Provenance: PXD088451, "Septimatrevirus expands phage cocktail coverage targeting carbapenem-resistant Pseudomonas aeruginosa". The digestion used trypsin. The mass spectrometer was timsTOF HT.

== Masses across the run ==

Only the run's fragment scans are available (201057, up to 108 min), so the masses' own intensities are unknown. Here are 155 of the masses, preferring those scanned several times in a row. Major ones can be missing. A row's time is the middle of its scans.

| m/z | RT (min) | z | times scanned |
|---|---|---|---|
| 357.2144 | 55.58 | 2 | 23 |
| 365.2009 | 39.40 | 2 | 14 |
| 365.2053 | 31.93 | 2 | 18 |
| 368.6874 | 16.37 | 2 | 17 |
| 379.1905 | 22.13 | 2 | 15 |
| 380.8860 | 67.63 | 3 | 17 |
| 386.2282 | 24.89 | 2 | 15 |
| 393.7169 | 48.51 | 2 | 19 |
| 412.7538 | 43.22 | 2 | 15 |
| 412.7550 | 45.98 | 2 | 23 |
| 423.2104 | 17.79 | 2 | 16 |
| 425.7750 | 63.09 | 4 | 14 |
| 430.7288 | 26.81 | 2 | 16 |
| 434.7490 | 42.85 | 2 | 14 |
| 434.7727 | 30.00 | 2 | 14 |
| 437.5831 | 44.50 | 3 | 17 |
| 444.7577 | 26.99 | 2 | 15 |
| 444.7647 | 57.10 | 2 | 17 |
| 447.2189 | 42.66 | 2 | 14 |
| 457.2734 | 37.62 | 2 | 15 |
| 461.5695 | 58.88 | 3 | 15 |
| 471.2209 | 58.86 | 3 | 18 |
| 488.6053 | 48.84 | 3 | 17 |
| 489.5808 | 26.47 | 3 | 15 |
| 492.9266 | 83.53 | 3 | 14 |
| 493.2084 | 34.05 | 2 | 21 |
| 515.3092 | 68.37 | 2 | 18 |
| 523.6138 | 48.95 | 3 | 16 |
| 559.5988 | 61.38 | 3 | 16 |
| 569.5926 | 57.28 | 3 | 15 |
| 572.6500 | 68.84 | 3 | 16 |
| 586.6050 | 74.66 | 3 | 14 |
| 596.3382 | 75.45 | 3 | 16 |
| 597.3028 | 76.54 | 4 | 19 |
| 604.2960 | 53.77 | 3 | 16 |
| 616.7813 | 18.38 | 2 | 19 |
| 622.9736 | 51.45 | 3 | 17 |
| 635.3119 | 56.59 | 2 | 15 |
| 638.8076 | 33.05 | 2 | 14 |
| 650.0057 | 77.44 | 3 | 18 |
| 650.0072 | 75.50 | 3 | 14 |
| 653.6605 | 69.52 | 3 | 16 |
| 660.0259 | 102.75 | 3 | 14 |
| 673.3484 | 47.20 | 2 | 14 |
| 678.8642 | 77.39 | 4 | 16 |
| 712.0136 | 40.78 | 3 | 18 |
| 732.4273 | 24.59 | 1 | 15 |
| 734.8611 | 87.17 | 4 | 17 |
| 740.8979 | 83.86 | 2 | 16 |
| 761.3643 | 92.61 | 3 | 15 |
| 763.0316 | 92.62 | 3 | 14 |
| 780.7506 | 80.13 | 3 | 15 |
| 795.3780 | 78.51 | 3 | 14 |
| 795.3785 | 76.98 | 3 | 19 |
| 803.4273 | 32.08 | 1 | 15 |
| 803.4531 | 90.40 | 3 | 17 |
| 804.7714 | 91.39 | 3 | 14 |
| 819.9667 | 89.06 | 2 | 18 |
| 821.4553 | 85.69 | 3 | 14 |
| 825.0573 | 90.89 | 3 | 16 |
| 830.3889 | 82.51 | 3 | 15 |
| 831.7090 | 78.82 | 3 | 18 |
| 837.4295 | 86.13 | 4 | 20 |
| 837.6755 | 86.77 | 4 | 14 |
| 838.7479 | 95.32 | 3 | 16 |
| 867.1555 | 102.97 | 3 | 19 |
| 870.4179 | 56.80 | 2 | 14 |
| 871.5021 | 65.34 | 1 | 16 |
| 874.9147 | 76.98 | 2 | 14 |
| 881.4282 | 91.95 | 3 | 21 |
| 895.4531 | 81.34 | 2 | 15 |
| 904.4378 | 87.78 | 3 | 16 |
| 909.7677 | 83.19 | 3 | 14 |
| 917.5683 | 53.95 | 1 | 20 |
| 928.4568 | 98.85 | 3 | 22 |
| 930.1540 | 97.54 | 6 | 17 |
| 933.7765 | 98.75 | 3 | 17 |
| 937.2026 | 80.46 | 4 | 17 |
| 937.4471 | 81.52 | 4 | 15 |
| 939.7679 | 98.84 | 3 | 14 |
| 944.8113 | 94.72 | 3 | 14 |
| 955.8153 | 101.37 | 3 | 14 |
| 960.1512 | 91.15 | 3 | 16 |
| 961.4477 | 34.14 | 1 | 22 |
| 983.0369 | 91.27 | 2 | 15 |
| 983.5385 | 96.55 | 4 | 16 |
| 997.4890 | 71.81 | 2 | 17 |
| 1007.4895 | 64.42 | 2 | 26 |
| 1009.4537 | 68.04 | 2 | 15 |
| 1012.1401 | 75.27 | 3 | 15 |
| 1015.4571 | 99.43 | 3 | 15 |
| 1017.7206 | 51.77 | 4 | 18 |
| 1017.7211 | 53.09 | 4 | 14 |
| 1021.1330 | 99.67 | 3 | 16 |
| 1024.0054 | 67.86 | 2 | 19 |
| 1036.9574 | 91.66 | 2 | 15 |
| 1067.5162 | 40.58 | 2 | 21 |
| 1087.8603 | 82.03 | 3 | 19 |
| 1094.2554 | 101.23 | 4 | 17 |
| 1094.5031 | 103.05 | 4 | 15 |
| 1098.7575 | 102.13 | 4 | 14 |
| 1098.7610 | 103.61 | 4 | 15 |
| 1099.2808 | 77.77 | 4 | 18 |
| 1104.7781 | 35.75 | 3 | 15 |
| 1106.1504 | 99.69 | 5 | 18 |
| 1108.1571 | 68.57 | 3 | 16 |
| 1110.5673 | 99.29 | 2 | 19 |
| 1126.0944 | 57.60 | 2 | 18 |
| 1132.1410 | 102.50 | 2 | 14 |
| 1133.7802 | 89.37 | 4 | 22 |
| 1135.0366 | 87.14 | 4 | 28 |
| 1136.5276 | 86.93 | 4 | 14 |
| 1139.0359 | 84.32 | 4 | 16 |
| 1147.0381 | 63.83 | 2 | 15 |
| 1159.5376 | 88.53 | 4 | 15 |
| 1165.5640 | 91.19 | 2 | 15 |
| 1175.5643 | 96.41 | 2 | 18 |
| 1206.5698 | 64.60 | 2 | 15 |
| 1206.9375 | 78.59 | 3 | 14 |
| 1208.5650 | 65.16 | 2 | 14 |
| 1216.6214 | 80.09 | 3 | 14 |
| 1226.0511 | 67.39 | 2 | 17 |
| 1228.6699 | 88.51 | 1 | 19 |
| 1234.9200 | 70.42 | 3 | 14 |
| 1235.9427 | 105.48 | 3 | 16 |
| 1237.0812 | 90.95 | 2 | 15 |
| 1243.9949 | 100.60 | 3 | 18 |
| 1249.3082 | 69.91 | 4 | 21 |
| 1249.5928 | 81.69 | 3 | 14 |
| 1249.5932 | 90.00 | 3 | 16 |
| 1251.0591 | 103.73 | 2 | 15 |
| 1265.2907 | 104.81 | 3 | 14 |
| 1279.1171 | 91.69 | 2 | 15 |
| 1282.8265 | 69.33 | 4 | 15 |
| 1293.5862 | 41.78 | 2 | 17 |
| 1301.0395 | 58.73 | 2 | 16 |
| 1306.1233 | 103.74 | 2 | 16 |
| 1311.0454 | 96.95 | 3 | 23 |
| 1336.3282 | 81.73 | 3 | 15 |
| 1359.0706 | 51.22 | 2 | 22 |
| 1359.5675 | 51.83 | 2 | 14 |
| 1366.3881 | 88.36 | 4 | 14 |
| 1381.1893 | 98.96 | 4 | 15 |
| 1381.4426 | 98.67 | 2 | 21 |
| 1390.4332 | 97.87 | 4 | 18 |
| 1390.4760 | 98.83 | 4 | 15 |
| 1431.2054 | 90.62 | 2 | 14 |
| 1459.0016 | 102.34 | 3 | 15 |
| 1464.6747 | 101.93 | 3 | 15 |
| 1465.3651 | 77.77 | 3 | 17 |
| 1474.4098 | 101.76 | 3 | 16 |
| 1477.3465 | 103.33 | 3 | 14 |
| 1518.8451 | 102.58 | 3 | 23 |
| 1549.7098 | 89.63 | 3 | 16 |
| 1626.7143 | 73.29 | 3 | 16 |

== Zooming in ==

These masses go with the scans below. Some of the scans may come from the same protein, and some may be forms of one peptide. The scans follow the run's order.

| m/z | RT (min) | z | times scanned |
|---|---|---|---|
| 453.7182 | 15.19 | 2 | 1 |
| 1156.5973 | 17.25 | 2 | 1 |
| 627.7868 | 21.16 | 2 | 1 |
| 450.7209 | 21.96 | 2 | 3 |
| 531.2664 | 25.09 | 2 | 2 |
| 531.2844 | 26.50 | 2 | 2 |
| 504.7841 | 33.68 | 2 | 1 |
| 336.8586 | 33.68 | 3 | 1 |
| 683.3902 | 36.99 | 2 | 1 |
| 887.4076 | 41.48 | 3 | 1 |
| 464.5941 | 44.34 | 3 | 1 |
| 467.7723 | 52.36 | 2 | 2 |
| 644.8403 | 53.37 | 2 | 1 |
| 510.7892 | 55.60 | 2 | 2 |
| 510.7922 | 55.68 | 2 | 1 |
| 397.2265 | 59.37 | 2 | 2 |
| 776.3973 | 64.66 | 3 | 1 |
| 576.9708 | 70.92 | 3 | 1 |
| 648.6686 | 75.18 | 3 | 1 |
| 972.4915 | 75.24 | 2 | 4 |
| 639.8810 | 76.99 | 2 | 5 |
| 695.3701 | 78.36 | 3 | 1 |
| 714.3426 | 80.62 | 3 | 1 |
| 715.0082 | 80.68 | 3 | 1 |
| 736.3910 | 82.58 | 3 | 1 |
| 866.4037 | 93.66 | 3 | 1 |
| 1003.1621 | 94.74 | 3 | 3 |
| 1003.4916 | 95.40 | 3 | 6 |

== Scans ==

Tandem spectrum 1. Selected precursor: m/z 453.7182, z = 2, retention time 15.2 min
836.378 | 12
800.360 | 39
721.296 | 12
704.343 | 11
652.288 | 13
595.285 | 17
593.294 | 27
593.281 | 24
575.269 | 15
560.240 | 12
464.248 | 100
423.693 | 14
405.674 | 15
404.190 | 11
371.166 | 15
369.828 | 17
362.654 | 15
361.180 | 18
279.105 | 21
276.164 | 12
Plausible peptides:
* ANQESTTR - 0.75
* anything else - 0.25
Marked peaks: 276.164 y2; 464.248 y4; 593.294 y5; 361.180 y6++; 575.269 y5-H2O

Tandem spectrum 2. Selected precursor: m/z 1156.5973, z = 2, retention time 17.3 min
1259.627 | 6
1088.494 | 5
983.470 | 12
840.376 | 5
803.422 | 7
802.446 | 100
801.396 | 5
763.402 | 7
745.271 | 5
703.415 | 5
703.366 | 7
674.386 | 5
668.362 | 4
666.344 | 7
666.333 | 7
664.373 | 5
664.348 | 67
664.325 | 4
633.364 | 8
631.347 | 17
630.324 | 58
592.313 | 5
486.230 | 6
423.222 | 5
Plausible peptides: unassigned

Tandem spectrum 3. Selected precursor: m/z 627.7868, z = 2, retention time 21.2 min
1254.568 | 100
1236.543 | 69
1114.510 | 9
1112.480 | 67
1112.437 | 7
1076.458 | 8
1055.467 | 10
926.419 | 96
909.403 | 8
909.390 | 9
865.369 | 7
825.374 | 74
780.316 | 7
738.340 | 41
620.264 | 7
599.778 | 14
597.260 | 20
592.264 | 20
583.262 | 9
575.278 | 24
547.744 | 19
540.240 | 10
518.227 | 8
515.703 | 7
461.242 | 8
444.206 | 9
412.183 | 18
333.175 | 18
Plausible peptides:
* AAGETSYNQEGK - 0.99
Marked peaks: 333.175 y3; 461.242 y4; 575.278 y5; 738.340 y6; 825.374 y7; 926.419 y8; 1055.467 y9; 1112.480 y10; 592.264 y11++; 444.206 y4-NH3; 909.390 y8-NH3; 547.744 y10-H2O++; 583.262 y11-H2O++; 412.183 b5-H2O

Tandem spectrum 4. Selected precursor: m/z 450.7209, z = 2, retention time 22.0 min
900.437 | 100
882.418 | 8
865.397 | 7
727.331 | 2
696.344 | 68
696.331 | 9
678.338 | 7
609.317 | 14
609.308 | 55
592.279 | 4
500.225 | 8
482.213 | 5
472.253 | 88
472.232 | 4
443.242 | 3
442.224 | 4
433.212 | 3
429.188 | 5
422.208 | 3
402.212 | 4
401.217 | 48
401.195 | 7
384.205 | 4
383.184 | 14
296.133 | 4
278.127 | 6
Plausible peptides:
* GFSHAPER - 0.99
Marked peaks: 401.217 y3; 472.253 y4; 609.308 y5; 696.344 y6; 422.208 y7++; 429.188 b4; 500.225 b5; 592.279 y5-NH3; 678.338 y6-H2O; 482.213 b5-H2O; 401.195 a4; 472.232 a5; 900.437 precursor; 278.127 SHA-H2O internal; 296.133 SHA internal

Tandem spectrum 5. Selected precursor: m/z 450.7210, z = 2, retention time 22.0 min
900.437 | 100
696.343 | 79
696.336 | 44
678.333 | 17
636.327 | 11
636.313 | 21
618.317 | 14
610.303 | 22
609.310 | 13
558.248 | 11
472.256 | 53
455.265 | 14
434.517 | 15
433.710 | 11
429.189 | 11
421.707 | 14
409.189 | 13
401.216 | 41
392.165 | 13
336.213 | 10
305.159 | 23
Same precursor as scan 4 and at about the same time. Shared peaks include scan 4's b4, y3, y4, y5 and y6.
Plausible peptides:
* GFSHAPER - 0.99
Marked peaks: 401.216 y3; 472.256 y4; 609.310 y5; 305.159 y5++; 696.343 y6; 429.189 b4; 678.333 y6-H2O; 900.437 precursor

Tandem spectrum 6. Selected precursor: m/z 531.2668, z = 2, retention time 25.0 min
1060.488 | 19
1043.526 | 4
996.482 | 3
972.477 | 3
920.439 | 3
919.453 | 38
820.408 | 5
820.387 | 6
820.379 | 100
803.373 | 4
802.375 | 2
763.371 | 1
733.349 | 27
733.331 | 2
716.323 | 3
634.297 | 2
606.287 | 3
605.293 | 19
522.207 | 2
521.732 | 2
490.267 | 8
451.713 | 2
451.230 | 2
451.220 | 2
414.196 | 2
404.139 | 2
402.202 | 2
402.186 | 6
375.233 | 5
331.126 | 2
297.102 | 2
Plausible peptides:
* AAVSQDDTVR - 0.99
Marked peaks: 375.233 y3; 490.267 y4; 605.293 y5; 733.349 y6; 820.379 y7; 919.453 y8; 716.323 y6-NH3; 802.375 y7-H2O; 402.186 y7-NH3++; 451.220 y8-H2O++; 451.713 y8-NH3++; 972.477 y9-H2O; 331.126 SQD internal

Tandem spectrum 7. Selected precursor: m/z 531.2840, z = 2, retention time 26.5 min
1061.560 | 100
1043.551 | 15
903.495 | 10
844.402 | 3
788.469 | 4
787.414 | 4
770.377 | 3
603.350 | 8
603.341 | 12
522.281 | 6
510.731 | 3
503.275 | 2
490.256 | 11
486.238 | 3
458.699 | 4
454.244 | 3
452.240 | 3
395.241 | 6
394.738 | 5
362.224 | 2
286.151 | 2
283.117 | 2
Plausible peptides:
* GTDGKLEVSR - 0.90
Marked peaks: 603.350 y5; 788.469 y7; 394.738 y7++; 903.495 y8; 522.281 precursor-H2O++; 1061.560 precursor

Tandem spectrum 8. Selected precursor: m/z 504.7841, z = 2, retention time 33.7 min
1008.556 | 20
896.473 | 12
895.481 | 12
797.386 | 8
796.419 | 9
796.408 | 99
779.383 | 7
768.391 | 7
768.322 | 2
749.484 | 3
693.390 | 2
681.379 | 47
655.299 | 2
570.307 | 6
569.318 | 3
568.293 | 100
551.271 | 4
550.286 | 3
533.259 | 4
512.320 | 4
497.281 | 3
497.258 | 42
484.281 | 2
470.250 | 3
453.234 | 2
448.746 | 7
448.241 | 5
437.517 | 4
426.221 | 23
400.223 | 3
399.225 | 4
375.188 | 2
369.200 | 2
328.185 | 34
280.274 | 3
Plausible peptides:
* IVDIAAGHGR - 0.99
Marked peaks: 369.200 y3; 426.221 y4; 497.258 y5; 568.293 y6; 681.379 y7; 796.408 y8; 895.481 y9; 448.241 y9++; 328.185 b3; 551.271 y6-NH3; 779.383 y8-NH3; 1008.556 precursor; 399.225 VDIA internal

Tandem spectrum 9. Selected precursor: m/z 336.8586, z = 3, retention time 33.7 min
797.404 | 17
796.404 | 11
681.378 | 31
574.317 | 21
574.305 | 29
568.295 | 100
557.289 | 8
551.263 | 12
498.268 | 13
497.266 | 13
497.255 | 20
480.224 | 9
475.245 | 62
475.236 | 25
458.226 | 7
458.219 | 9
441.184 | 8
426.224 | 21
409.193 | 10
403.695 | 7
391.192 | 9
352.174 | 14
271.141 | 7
The same neutral mass as scan 8, at another charge and at about the same time. Recurring here: that scan's y4, y5, y6, y7 and y8.
Plausible peptides:
* IVDIAAGHGR - 0.99
Marked peaks: 426.224 y4; 497.255 y5; 568.295 y6; 681.378 y7; 796.404 y8; 352.174 y3-NH3; 409.193 y4-NH3; 480.224 y5-NH3; 551.263 y6-NH3

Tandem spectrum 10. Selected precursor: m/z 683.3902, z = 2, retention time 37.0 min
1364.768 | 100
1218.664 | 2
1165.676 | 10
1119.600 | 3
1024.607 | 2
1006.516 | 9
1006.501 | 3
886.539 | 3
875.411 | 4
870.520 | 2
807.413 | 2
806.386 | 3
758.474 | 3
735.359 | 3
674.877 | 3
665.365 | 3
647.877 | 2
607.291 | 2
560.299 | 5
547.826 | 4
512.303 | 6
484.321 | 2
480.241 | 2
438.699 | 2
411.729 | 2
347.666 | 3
Plausible peptides:
* AQAAHQQASLLVK selected as M+1 - 0.99
Marked peaks: 758.474 y7; 886.539 y8; 512.303 y9++; 547.826 y10++; 1165.676 y11; 607.291 b6; 735.359 b7; 806.386 b8; 1006.501 b10; 1119.600 b11; 560.299 b11++; 1218.664 b12; 875.411 b9-H2O; 438.699 b9-NH3++; 1364.768 precursor

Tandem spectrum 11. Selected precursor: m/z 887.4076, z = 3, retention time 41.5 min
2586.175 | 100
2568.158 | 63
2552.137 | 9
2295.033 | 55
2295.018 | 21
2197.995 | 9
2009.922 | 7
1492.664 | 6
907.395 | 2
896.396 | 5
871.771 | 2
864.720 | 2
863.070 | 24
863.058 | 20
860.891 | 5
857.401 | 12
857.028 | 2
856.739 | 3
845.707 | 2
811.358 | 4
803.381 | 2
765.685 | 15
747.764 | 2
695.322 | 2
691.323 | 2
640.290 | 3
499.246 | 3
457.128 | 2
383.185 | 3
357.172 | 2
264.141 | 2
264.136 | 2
Plausible peptides: no peptide assigned

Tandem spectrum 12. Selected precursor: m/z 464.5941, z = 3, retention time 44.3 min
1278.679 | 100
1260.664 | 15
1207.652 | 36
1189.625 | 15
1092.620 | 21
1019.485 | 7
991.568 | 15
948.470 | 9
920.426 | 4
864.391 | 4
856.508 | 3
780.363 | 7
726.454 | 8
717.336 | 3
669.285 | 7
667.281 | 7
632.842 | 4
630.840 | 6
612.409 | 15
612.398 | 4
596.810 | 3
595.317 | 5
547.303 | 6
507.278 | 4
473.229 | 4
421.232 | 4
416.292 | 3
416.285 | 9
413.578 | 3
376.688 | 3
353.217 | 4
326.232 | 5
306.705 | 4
Plausible peptides:
* LADTHQNPVGVLK - 0.99
Marked peaks: 416.285 y4; 612.409 y6; 306.705 y6++; 726.454 y7; 991.568 y9; 1092.620 y10; 1207.652 y11; 1278.679 y12; 780.363 b7; 1189.625 y11-H2O; 595.317 y11-H2O++; 1260.664 y12-H2O; 630.840 y12-H2O++; 353.217 PVGV internal

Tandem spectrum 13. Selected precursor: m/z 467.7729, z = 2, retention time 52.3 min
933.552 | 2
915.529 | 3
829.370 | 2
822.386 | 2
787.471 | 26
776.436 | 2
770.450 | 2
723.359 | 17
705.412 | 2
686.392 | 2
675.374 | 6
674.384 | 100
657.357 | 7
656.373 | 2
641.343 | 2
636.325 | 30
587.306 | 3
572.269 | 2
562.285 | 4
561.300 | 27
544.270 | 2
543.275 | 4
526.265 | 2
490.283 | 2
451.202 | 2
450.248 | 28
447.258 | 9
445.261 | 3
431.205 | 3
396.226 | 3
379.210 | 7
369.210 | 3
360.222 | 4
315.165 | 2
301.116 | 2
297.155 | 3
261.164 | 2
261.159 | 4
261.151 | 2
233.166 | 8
Plausible peptides:
* FLLNSVNK - 0.99
Marked peaks: 360.222 y3; 447.258 y4; 561.300 y5; 787.471 y7; 261.159 b2; 674.384 b6; 544.270 y5-NH3; 770.450 y7-NH3; 656.373 b6-H2O; 657.357 b6-NH3; 233.166 a2; 297.155 LNS-H2O internal; 315.165 LNS internal

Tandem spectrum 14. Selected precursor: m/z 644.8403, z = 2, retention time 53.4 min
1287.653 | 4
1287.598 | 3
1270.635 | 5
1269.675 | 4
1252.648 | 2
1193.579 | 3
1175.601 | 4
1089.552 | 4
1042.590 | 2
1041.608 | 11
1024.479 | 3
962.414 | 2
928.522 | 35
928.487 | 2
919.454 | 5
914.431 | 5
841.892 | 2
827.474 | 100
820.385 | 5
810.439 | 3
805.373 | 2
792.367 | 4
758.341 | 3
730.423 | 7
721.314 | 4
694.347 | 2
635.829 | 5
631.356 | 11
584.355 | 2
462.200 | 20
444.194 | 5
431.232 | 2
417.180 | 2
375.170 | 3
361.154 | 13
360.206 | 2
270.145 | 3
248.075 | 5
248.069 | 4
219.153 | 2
Plausible peptides:
* SC[+57.0215]ITPVSLAQGR - 0.99
Marked peaks: 431.232 y4; 631.356 y6; 730.423 y7; 827.474 y8; 928.522 y9; 1041.608 y10; 248.069 b2; 361.154 b3; 462.200 b4; 810.439 y8-NH3; 444.194 b4-H2O; 635.829 precursor-H2O++; 375.170 C[+57.0215]IT internal

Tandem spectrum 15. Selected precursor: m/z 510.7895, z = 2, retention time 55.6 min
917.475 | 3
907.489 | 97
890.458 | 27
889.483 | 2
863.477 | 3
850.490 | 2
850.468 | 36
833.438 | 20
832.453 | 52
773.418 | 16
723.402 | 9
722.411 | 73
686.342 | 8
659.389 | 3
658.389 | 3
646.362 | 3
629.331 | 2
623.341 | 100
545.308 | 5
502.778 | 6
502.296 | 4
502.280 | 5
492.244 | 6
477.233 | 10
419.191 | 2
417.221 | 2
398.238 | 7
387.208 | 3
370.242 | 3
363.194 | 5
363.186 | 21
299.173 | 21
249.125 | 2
Plausible peptides:
* LGQVLFTDK - 0.99
Marked peaks: 363.186 y3; 623.341 y5; 722.411 y6; 850.468 y7; 907.489 y8; 299.173 b3; 398.238 b4; 658.389 b6; 492.244 y4-H2O; 832.453 y7-H2O; 833.438 y7-NH3; 417.221 y7-NH3++; 889.483 y8-H2O; 890.458 y8-NH3; 370.242 a4; 502.280 precursor-NH3++; 249.125 FT internal; 477.233 LFTD internal; 502.778 precursor-NH3++ M+1

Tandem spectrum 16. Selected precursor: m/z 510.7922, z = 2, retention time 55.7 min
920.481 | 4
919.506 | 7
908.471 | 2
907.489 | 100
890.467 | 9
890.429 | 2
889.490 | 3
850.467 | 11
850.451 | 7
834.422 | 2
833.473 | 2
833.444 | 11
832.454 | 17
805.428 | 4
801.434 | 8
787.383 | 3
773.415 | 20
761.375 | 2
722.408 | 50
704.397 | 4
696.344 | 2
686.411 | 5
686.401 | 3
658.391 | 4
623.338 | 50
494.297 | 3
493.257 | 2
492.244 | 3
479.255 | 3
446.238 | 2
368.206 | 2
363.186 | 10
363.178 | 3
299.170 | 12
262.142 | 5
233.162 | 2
Same precursor as scan 15 and at about the same time. The peaks in common include scan 15's b3, b6, y3, y5, y6, y7 and y8.
Plausible peptides:
* LGQVLFTDK - 0.99
Marked peaks: 262.142 y2; 363.186 y3; 623.338 y5; 722.408 y6; 850.467 y7; 907.489 y8; 299.170 b3; 658.391 b6; 492.244 y4-H2O; 704.397 y6-H2O; 832.454 y7-H2O; 833.444 y7-NH3; 890.467 y8-NH3; 494.297 b5-NH3

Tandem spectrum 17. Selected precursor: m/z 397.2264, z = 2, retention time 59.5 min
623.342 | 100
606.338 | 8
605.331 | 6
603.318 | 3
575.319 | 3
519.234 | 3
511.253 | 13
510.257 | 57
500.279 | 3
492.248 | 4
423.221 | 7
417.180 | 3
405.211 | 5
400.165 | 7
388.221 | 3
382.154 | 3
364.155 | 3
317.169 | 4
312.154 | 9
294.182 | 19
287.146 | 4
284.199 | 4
Plausible peptides:
* GLLSEFK - 0.98
Marked peaks: 294.182 y2; 423.221 y3; 510.257 y4; 623.342 y5; 284.199 b3; 500.279 b5; 405.211 y3-H2O; 492.248 y4-H2O; 605.331 y5-H2O; 388.221 precursor-H2O++

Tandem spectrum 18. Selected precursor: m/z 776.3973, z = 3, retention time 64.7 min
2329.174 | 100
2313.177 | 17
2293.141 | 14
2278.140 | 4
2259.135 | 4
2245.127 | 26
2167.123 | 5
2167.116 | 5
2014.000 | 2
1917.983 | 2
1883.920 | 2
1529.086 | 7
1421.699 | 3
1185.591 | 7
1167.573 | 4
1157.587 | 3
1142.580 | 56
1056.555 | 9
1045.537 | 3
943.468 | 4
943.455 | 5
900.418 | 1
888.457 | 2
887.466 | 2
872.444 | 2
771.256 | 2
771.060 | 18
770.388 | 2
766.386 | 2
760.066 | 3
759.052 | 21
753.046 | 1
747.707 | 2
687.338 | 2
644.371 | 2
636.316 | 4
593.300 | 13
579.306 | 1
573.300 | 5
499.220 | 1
Plausible peptides:
* ANQGKPFAELEPSAQDDILQR - 0.90
Marked peaks: 644.371 y5; 887.466 y7; 1045.537 y9; 1142.580 y10; 636.316 y11++; 2014.000 y18; 943.468 b9; 1056.555 b10; 1185.591 b11; 593.300 b11++; 1167.573 b11-H2O; 770.388 precursor-H2O+++; 499.220 PSAQD internal; 687.338 PFAELE internal

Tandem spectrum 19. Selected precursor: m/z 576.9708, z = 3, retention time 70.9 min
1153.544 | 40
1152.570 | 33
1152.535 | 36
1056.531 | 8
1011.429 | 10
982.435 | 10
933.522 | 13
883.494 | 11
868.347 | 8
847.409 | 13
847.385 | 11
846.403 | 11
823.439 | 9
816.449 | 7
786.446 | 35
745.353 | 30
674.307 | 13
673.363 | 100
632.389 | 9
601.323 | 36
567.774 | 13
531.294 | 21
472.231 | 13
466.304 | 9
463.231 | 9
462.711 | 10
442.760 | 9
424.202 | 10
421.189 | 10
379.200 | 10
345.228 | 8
Plausible peptides:
* APNLAYDTPIAAADGLR - 0.90
Marked peaks: 345.228 y3; 531.294 y5; 673.363 y7; 786.446 y8; 883.494 y9; 745.353 b7; 846.403 b8; 1056.531 b10; 379.200 b4-NH3

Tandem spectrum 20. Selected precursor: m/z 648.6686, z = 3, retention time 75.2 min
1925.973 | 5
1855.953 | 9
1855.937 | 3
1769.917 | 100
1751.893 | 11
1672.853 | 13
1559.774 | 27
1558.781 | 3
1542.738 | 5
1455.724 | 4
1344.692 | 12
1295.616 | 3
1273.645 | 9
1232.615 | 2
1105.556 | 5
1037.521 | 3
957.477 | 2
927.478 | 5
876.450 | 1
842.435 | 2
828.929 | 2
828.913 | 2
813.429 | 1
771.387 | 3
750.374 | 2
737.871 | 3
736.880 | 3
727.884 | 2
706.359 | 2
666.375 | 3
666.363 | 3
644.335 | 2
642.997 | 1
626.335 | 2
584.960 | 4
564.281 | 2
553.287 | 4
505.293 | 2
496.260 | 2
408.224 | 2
Plausible peptides:
* SSPLSQAFAQNFLGHSPR - 0.99
Marked peaks: 496.260 y4; 553.287 y5; 666.363 y6; 813.429 y7; 927.478 y8; 1273.645 y11; 1344.692 y12; 736.880 y13++; 1559.774 y14; 1672.853 y15; 1769.917 y16; 1037.521 y9-H2O; 1455.724 y13-NH3; 1542.738 y14-NH3; 771.387 y14-H2O++; 1751.893 y16-H2O; 876.450 y16-H2O++; 642.997 precursor-NH3+++

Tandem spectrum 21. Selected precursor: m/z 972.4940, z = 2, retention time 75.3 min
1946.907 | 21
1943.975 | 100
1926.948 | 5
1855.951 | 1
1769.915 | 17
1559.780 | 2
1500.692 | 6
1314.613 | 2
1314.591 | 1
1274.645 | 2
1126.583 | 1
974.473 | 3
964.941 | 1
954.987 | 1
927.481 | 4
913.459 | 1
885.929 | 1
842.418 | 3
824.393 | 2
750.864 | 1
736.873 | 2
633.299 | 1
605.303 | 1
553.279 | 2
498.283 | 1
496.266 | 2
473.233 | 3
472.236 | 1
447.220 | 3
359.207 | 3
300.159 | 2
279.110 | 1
Same neutral mass as scan 20, at another charge and at about the same time. Recurring here: scan 20's y4, y5, y8, y13++, y14 and y16.
Plausible peptides:
* SSPLSQAFAQNFLGHSPR - 0.90
Marked peaks: 359.207 y3; 496.266 y4; 553.279 y5; 927.481 y8; 1126.583 y10; 736.873 y13++; 1559.780 y14; 1769.915 y16; 472.236 b5; 1943.975 precursor

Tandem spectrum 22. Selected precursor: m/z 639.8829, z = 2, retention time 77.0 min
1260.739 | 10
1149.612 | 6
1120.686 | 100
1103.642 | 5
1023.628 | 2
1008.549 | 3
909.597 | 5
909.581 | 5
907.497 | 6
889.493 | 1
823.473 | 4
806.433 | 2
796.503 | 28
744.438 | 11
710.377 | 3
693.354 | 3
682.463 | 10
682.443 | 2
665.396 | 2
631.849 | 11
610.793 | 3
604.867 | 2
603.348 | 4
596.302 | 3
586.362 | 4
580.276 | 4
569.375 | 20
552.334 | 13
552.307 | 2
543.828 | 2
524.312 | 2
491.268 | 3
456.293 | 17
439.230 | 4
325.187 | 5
Plausible peptides:
* ASPNLNILPALR - 0.99
Marked peaks: 456.293 y4; 569.375 y5; 682.463 y6; 796.503 y7; 909.581 y8; 1023.628 y9; 1120.686 y10; 710.377 b7; 823.473 b8; 1103.642 y10-NH3; 552.334 y10-NH3++; 580.276 b6-NH3; 693.354 b7-NH3; 806.433 b8-NH3; 325.187 PNL internal; 439.230 PNLN internal; 665.396 PNLNIL internal

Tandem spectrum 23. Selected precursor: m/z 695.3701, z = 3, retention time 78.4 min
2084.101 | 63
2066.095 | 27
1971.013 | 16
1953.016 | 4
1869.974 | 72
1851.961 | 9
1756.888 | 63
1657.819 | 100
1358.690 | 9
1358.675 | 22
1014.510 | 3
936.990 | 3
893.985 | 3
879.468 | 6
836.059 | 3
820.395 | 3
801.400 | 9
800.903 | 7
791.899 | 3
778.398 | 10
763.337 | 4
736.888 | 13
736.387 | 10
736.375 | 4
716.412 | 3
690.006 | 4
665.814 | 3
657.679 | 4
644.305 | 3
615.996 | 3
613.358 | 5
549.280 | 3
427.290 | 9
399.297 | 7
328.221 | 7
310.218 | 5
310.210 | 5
Plausible peptides:
* LTLVGEIGWTHVGGLESTSK - 0.90
Marked peaks: 778.398 y8; 1014.510 y10; 1358.675 y13; 736.375 y14++; 800.903 y15++; 1657.819 y16; 1756.888 y17; 1869.974 y18; 1971.013 y19; 657.679 y19+++; 328.221 b3; 427.290 b4; 613.358 b6; 549.280 y11-H2O++; 791.899 y15-H2O++; 820.395 y16-H2O++; 1851.961 y18-H2O; 1953.016 y19-H2O; 310.210 b3-H2O; 399.297 a4; 2084.101 precursor; 801.400 y15++ M+1

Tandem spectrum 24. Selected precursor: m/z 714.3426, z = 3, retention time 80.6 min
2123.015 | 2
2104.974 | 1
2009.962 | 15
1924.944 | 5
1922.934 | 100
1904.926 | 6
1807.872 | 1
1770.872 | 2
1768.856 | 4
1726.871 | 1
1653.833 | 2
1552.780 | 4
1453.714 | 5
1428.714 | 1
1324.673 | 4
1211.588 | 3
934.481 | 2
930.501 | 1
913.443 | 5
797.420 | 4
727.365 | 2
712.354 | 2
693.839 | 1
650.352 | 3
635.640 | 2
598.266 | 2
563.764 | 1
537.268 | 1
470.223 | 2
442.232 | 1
Plausible peptides:
* MSPGDTVELGGYHFLFDGAK - 0.99
Marked peaks: 537.268 y5; 650.352 y6; 797.420 y7; 934.481 y8; 1211.588 y11; 1324.673 y12; 1453.714 y13; 727.365 y13++; 1552.780 y14; 1653.833 y15; 1768.856 y16; 913.443 y17++; 1922.934 y18; 2009.962 y19; 1807.872 y17-H2O; 1904.926 y18-H2O; 470.223 PGDTV internal

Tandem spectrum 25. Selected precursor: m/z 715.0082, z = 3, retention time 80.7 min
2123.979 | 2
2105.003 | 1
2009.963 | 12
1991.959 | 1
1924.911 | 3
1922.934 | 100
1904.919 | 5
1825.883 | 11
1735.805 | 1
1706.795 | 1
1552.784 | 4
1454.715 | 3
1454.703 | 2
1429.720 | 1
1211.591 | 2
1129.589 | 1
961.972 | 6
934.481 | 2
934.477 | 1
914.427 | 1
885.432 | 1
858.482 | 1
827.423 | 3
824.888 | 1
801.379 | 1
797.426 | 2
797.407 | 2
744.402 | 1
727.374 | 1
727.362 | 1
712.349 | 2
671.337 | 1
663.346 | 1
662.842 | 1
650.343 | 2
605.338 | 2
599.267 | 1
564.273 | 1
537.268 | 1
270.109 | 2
Plausible peptides:
* MSPGDTVELGGYHFLFDGAK selected as M+2 - 0.99
Marked peaks: 537.268 y5; 797.426 y7; 934.477 y8; 1211.591 y11; 662.842 y12++; 727.362 y13++; 1552.784 y14; 827.423 y15++; 1825.883 y17; 1922.934 y18; 961.972 y18++; 2009.963 y19; 1904.919 y18-H2O; 1991.959 y19-H2O; 270.109 PGD internal; 599.267 PGDTVE internal; 663.346 y12++ M+1

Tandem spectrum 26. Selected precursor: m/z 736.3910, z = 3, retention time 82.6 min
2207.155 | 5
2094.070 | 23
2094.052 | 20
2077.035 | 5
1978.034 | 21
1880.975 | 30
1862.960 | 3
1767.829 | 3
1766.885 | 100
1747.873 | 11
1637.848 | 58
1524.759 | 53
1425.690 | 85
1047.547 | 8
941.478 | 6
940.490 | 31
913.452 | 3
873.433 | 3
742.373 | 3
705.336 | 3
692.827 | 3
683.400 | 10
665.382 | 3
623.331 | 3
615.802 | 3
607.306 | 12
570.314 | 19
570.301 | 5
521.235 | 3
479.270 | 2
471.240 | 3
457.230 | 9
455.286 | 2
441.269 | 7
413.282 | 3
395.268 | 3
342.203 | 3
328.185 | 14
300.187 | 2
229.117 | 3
Plausible peptides:
* IDVIEIVPDGEGNWLERPR - 0.90
Marked peaks: 607.306 y10++; 1425.690 y12; 1524.759 y13; 1637.848 y14; 1766.885 y15; 940.490 y16++; 2094.070 y18; 1047.547 y18++; 229.117 b2; 328.185 b3; 441.269 b4; 570.314 b5; 683.400 b6; 1862.960 y16-NH3; 2077.035 y18-NH3; 665.382 b6-H2O; 2207.155 precursor; 342.203 VIE internal; 455.286 VIEI internal; 457.230 DVIE internal

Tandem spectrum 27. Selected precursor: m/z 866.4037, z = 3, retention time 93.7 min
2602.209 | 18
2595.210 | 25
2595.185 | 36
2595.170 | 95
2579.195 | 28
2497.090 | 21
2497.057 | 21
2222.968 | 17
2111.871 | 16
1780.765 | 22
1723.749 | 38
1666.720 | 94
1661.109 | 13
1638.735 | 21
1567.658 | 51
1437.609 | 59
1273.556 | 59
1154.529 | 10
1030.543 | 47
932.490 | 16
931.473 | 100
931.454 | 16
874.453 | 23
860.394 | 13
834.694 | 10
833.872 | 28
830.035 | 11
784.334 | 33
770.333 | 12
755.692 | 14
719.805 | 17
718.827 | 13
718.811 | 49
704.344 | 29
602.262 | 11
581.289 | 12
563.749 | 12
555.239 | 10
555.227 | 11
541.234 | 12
Plausible peptides:
* GDYDHLPEQAFYMVGGIEEAVEK - 0.90
Marked peaks: 704.344 y6; 874.453 y8; 931.473 y9; 1030.543 y10; 581.289 y11++; 563.749 b10++; 1273.556 b11; 718.811 b12++; 1567.658 b13; 784.334 b13++; 1666.720 b14; 833.872 b14++; 1723.749 b15; 1780.765 b16; 2222.968 b20; 555.227 b10-NH3++; 1638.735 a14; 860.394 precursor-H2O+++

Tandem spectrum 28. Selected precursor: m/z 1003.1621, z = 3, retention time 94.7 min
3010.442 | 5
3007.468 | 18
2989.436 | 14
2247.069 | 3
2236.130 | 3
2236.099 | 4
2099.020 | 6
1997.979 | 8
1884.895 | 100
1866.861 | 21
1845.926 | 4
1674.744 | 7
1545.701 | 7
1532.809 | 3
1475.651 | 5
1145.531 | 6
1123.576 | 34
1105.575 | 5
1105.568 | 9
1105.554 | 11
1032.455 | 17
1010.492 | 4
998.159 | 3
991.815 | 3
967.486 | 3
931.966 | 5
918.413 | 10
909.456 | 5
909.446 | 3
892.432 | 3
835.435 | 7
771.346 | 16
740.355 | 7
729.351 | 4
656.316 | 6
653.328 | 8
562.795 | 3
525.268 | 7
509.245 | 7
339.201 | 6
Plausible peptides:
* QYINLNYTIPLQADQSLNFDFNGYR - 0.90
Marked peaks: 509.245 y4; 656.316 y5; 771.346 y6; 918.413 y7; 1032.455 y8; 1145.531 y9; 1475.651 y12; 1674.744 y14; 1884.895 y16; 1997.979 y17; 2099.020 y18; 909.446 b7; 1010.492 b8; 1123.576 b9; 1532.809 b13; 1866.861 y16-H2O; 729.351 b6-NH3; 1105.568 b9-H2O; 3007.468 precursor; 339.201 PLQ internal; 525.268 PLQAD internal; 653.328 PLQADQ internal

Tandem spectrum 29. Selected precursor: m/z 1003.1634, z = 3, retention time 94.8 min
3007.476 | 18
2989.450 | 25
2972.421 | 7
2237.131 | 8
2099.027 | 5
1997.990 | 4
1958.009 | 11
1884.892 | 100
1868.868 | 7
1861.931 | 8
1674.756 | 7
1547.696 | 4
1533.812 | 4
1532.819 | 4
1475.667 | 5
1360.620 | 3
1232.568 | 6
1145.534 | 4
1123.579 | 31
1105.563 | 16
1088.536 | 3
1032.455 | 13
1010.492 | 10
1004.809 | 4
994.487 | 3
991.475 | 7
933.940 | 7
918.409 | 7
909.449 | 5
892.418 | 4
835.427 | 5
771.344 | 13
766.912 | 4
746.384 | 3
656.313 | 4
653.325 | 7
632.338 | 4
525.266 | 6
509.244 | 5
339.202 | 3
The same precursor as scan 28 and at about the same time. Recurring here: scan 28's y7, y8, y9, y12, y14, y16, y17 and y18.
Plausible peptides:
* QYINLNYTIPLQADQSLNFDFNGYR - 0.99
Marked peaks: 509.244 y4; 656.313 y5; 771.344 y6; 918.409 y7; 1032.455 y8; 1145.534 y9; 1232.568 y10; 1360.620 y11; 1475.667 y12; 1674.756 y14; 1884.892 y16; 1997.990 y17; 2099.027 y18; 632.338 b5; 746.384 b6; 909.449 b7; 1010.492 b8; 1123.579 b9; 1532.819 b13; 2237.131 b19; 933.940 y16-H2O++; 892.418 b7-NH3; 1105.563 b9-H2O; 1958.009 b17-H2O; 3007.476 precursor; 339.202 PLQ internal; 525.266 PLQAD internal; 653.325 PLQADQ internal; 1533.812 b13 M+1

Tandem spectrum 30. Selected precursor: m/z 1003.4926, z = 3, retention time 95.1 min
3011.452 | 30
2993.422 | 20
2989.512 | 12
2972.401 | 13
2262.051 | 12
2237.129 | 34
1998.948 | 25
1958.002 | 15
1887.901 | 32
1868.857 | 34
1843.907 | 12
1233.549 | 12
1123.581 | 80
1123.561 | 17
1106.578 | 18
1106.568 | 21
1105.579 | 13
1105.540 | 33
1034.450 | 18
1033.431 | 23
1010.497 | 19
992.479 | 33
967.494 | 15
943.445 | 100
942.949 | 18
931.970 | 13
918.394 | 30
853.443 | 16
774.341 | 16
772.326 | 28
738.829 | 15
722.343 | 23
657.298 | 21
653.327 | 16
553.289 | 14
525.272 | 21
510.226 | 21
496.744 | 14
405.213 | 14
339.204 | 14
Relative to scan 29, the neutral mass is about 0.99 Da heavier. The peaks in common include that scan's b8, b9 and b19. Moved by the same mass: that scan's y4 to 510.226, y5 to 657.298, y6 to 772.326, y8 to 1033.431, y10 to 1233.549.
Plausible peptides:
* QYINLNYTIPLQADQSLNFDFN[+0.9840]GYR - 0.85
* anything else - 0.15
Marked peaks: 510.226 y4; 657.298 y5; 772.326 y6; 1033.431 y8; 1233.549 y10; 738.829 y12++; 774.341 y13++; 943.445 y16++; 1998.948 y17; 405.213 b3; 1010.497 b8; 1123.581 b9; 2237.129 b19; 1868.857 y16-NH3; 992.479 b8-H2O; 1105.579 b9-H2O; 1106.568 b9-NH3; 1958.002 b17-H2O; 339.204 PLQ internal; 653.327 PLQADQ internal; 1106.578 b9-H2O M+1

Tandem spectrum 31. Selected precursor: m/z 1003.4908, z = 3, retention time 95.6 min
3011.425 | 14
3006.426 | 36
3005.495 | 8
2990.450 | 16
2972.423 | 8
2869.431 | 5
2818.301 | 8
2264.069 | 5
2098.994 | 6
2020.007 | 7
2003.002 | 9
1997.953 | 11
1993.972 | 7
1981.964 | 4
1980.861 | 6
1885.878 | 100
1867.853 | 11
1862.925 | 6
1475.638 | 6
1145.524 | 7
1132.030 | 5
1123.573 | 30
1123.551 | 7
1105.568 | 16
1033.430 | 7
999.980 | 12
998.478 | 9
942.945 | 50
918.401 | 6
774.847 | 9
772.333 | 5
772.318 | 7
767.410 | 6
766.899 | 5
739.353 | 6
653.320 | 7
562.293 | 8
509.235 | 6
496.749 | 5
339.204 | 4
The same precursor as scan 30 and at about the same time. The peaks in common include that scan's b9, y6 and y8.
Plausible peptides:
* QYINLNYTIPLQADQSLNFDFN[+0.9840]GYR - 0.55
* QYINLNYTIPLQADQSLN[+0.9840]FDFNGYR - 0.15
* anything else - 0.30
Too few site-determining ions to place the modification firmly.
Marked peaks, assuming the first: 772.333 y6; 1033.430 y8; 1885.878 y16; 999.980 y17++; 1132.030 y19++; 1123.573 b9; 1862.925 b16; 1867.853 y16-H2O; 1981.964 y17-NH3; 1105.568 b9-H2O; 339.204 PLQ internal; 653.320 PLQADQ internal

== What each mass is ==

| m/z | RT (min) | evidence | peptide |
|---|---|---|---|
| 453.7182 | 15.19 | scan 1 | ANQESTTR (uncertain) |
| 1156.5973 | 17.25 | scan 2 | no label |
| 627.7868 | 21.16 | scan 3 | AAGETSYNQEGK |
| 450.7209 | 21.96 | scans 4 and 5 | GFSHAPER |
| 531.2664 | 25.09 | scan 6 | AAVSQDDTVR |
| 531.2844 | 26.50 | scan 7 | GTDGKLEVSR |
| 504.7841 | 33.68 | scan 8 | IVDIAAGHGR |
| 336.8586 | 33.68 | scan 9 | IVDIAAGHGR |
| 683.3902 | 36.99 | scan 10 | AQAAHQQASLLVK selected as M+1 |
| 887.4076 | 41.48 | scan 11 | no label |
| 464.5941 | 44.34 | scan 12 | LADTHQNPVGVLK |
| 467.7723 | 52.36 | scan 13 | FLLNSVNK |
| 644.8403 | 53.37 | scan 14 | SC[+57.0215]ITPVSLAQGR |
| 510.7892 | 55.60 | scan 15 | LGQVLFTDK |
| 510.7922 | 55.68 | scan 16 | LGQVLFTDK |
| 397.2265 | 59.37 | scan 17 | GLLSEFK |
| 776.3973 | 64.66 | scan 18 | ANQGKPFAELEPSAQDDILQR |
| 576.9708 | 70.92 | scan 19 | APNLAYDTPIAAADGLR |
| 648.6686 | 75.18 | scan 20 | SSPLSQAFAQNFLGHSPR |
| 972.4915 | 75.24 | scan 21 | SSPLSQAFAQNFLGHSPR |
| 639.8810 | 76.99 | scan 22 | ASPNLNILPALR |
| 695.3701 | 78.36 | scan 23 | LTLVGEIGWTHVGGLESTSK |
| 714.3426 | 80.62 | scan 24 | MSPGDTVELGGYHFLFDGAK |
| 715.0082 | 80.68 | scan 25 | MSPGDTVELGGYHFLFDGAK selected as M+2 |
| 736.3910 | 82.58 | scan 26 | IDVIEIVPDGEGNWLERPR |
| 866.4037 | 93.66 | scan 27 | GDYDHLPEQAFYMVGGIEEAVEK |
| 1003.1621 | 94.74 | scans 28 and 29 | QYINLNYTIPLQADQSLNFDFNGYR |
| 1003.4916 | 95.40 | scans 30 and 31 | QYINLNYTIPLQADQSLNFDFN[+0.9840]GYR |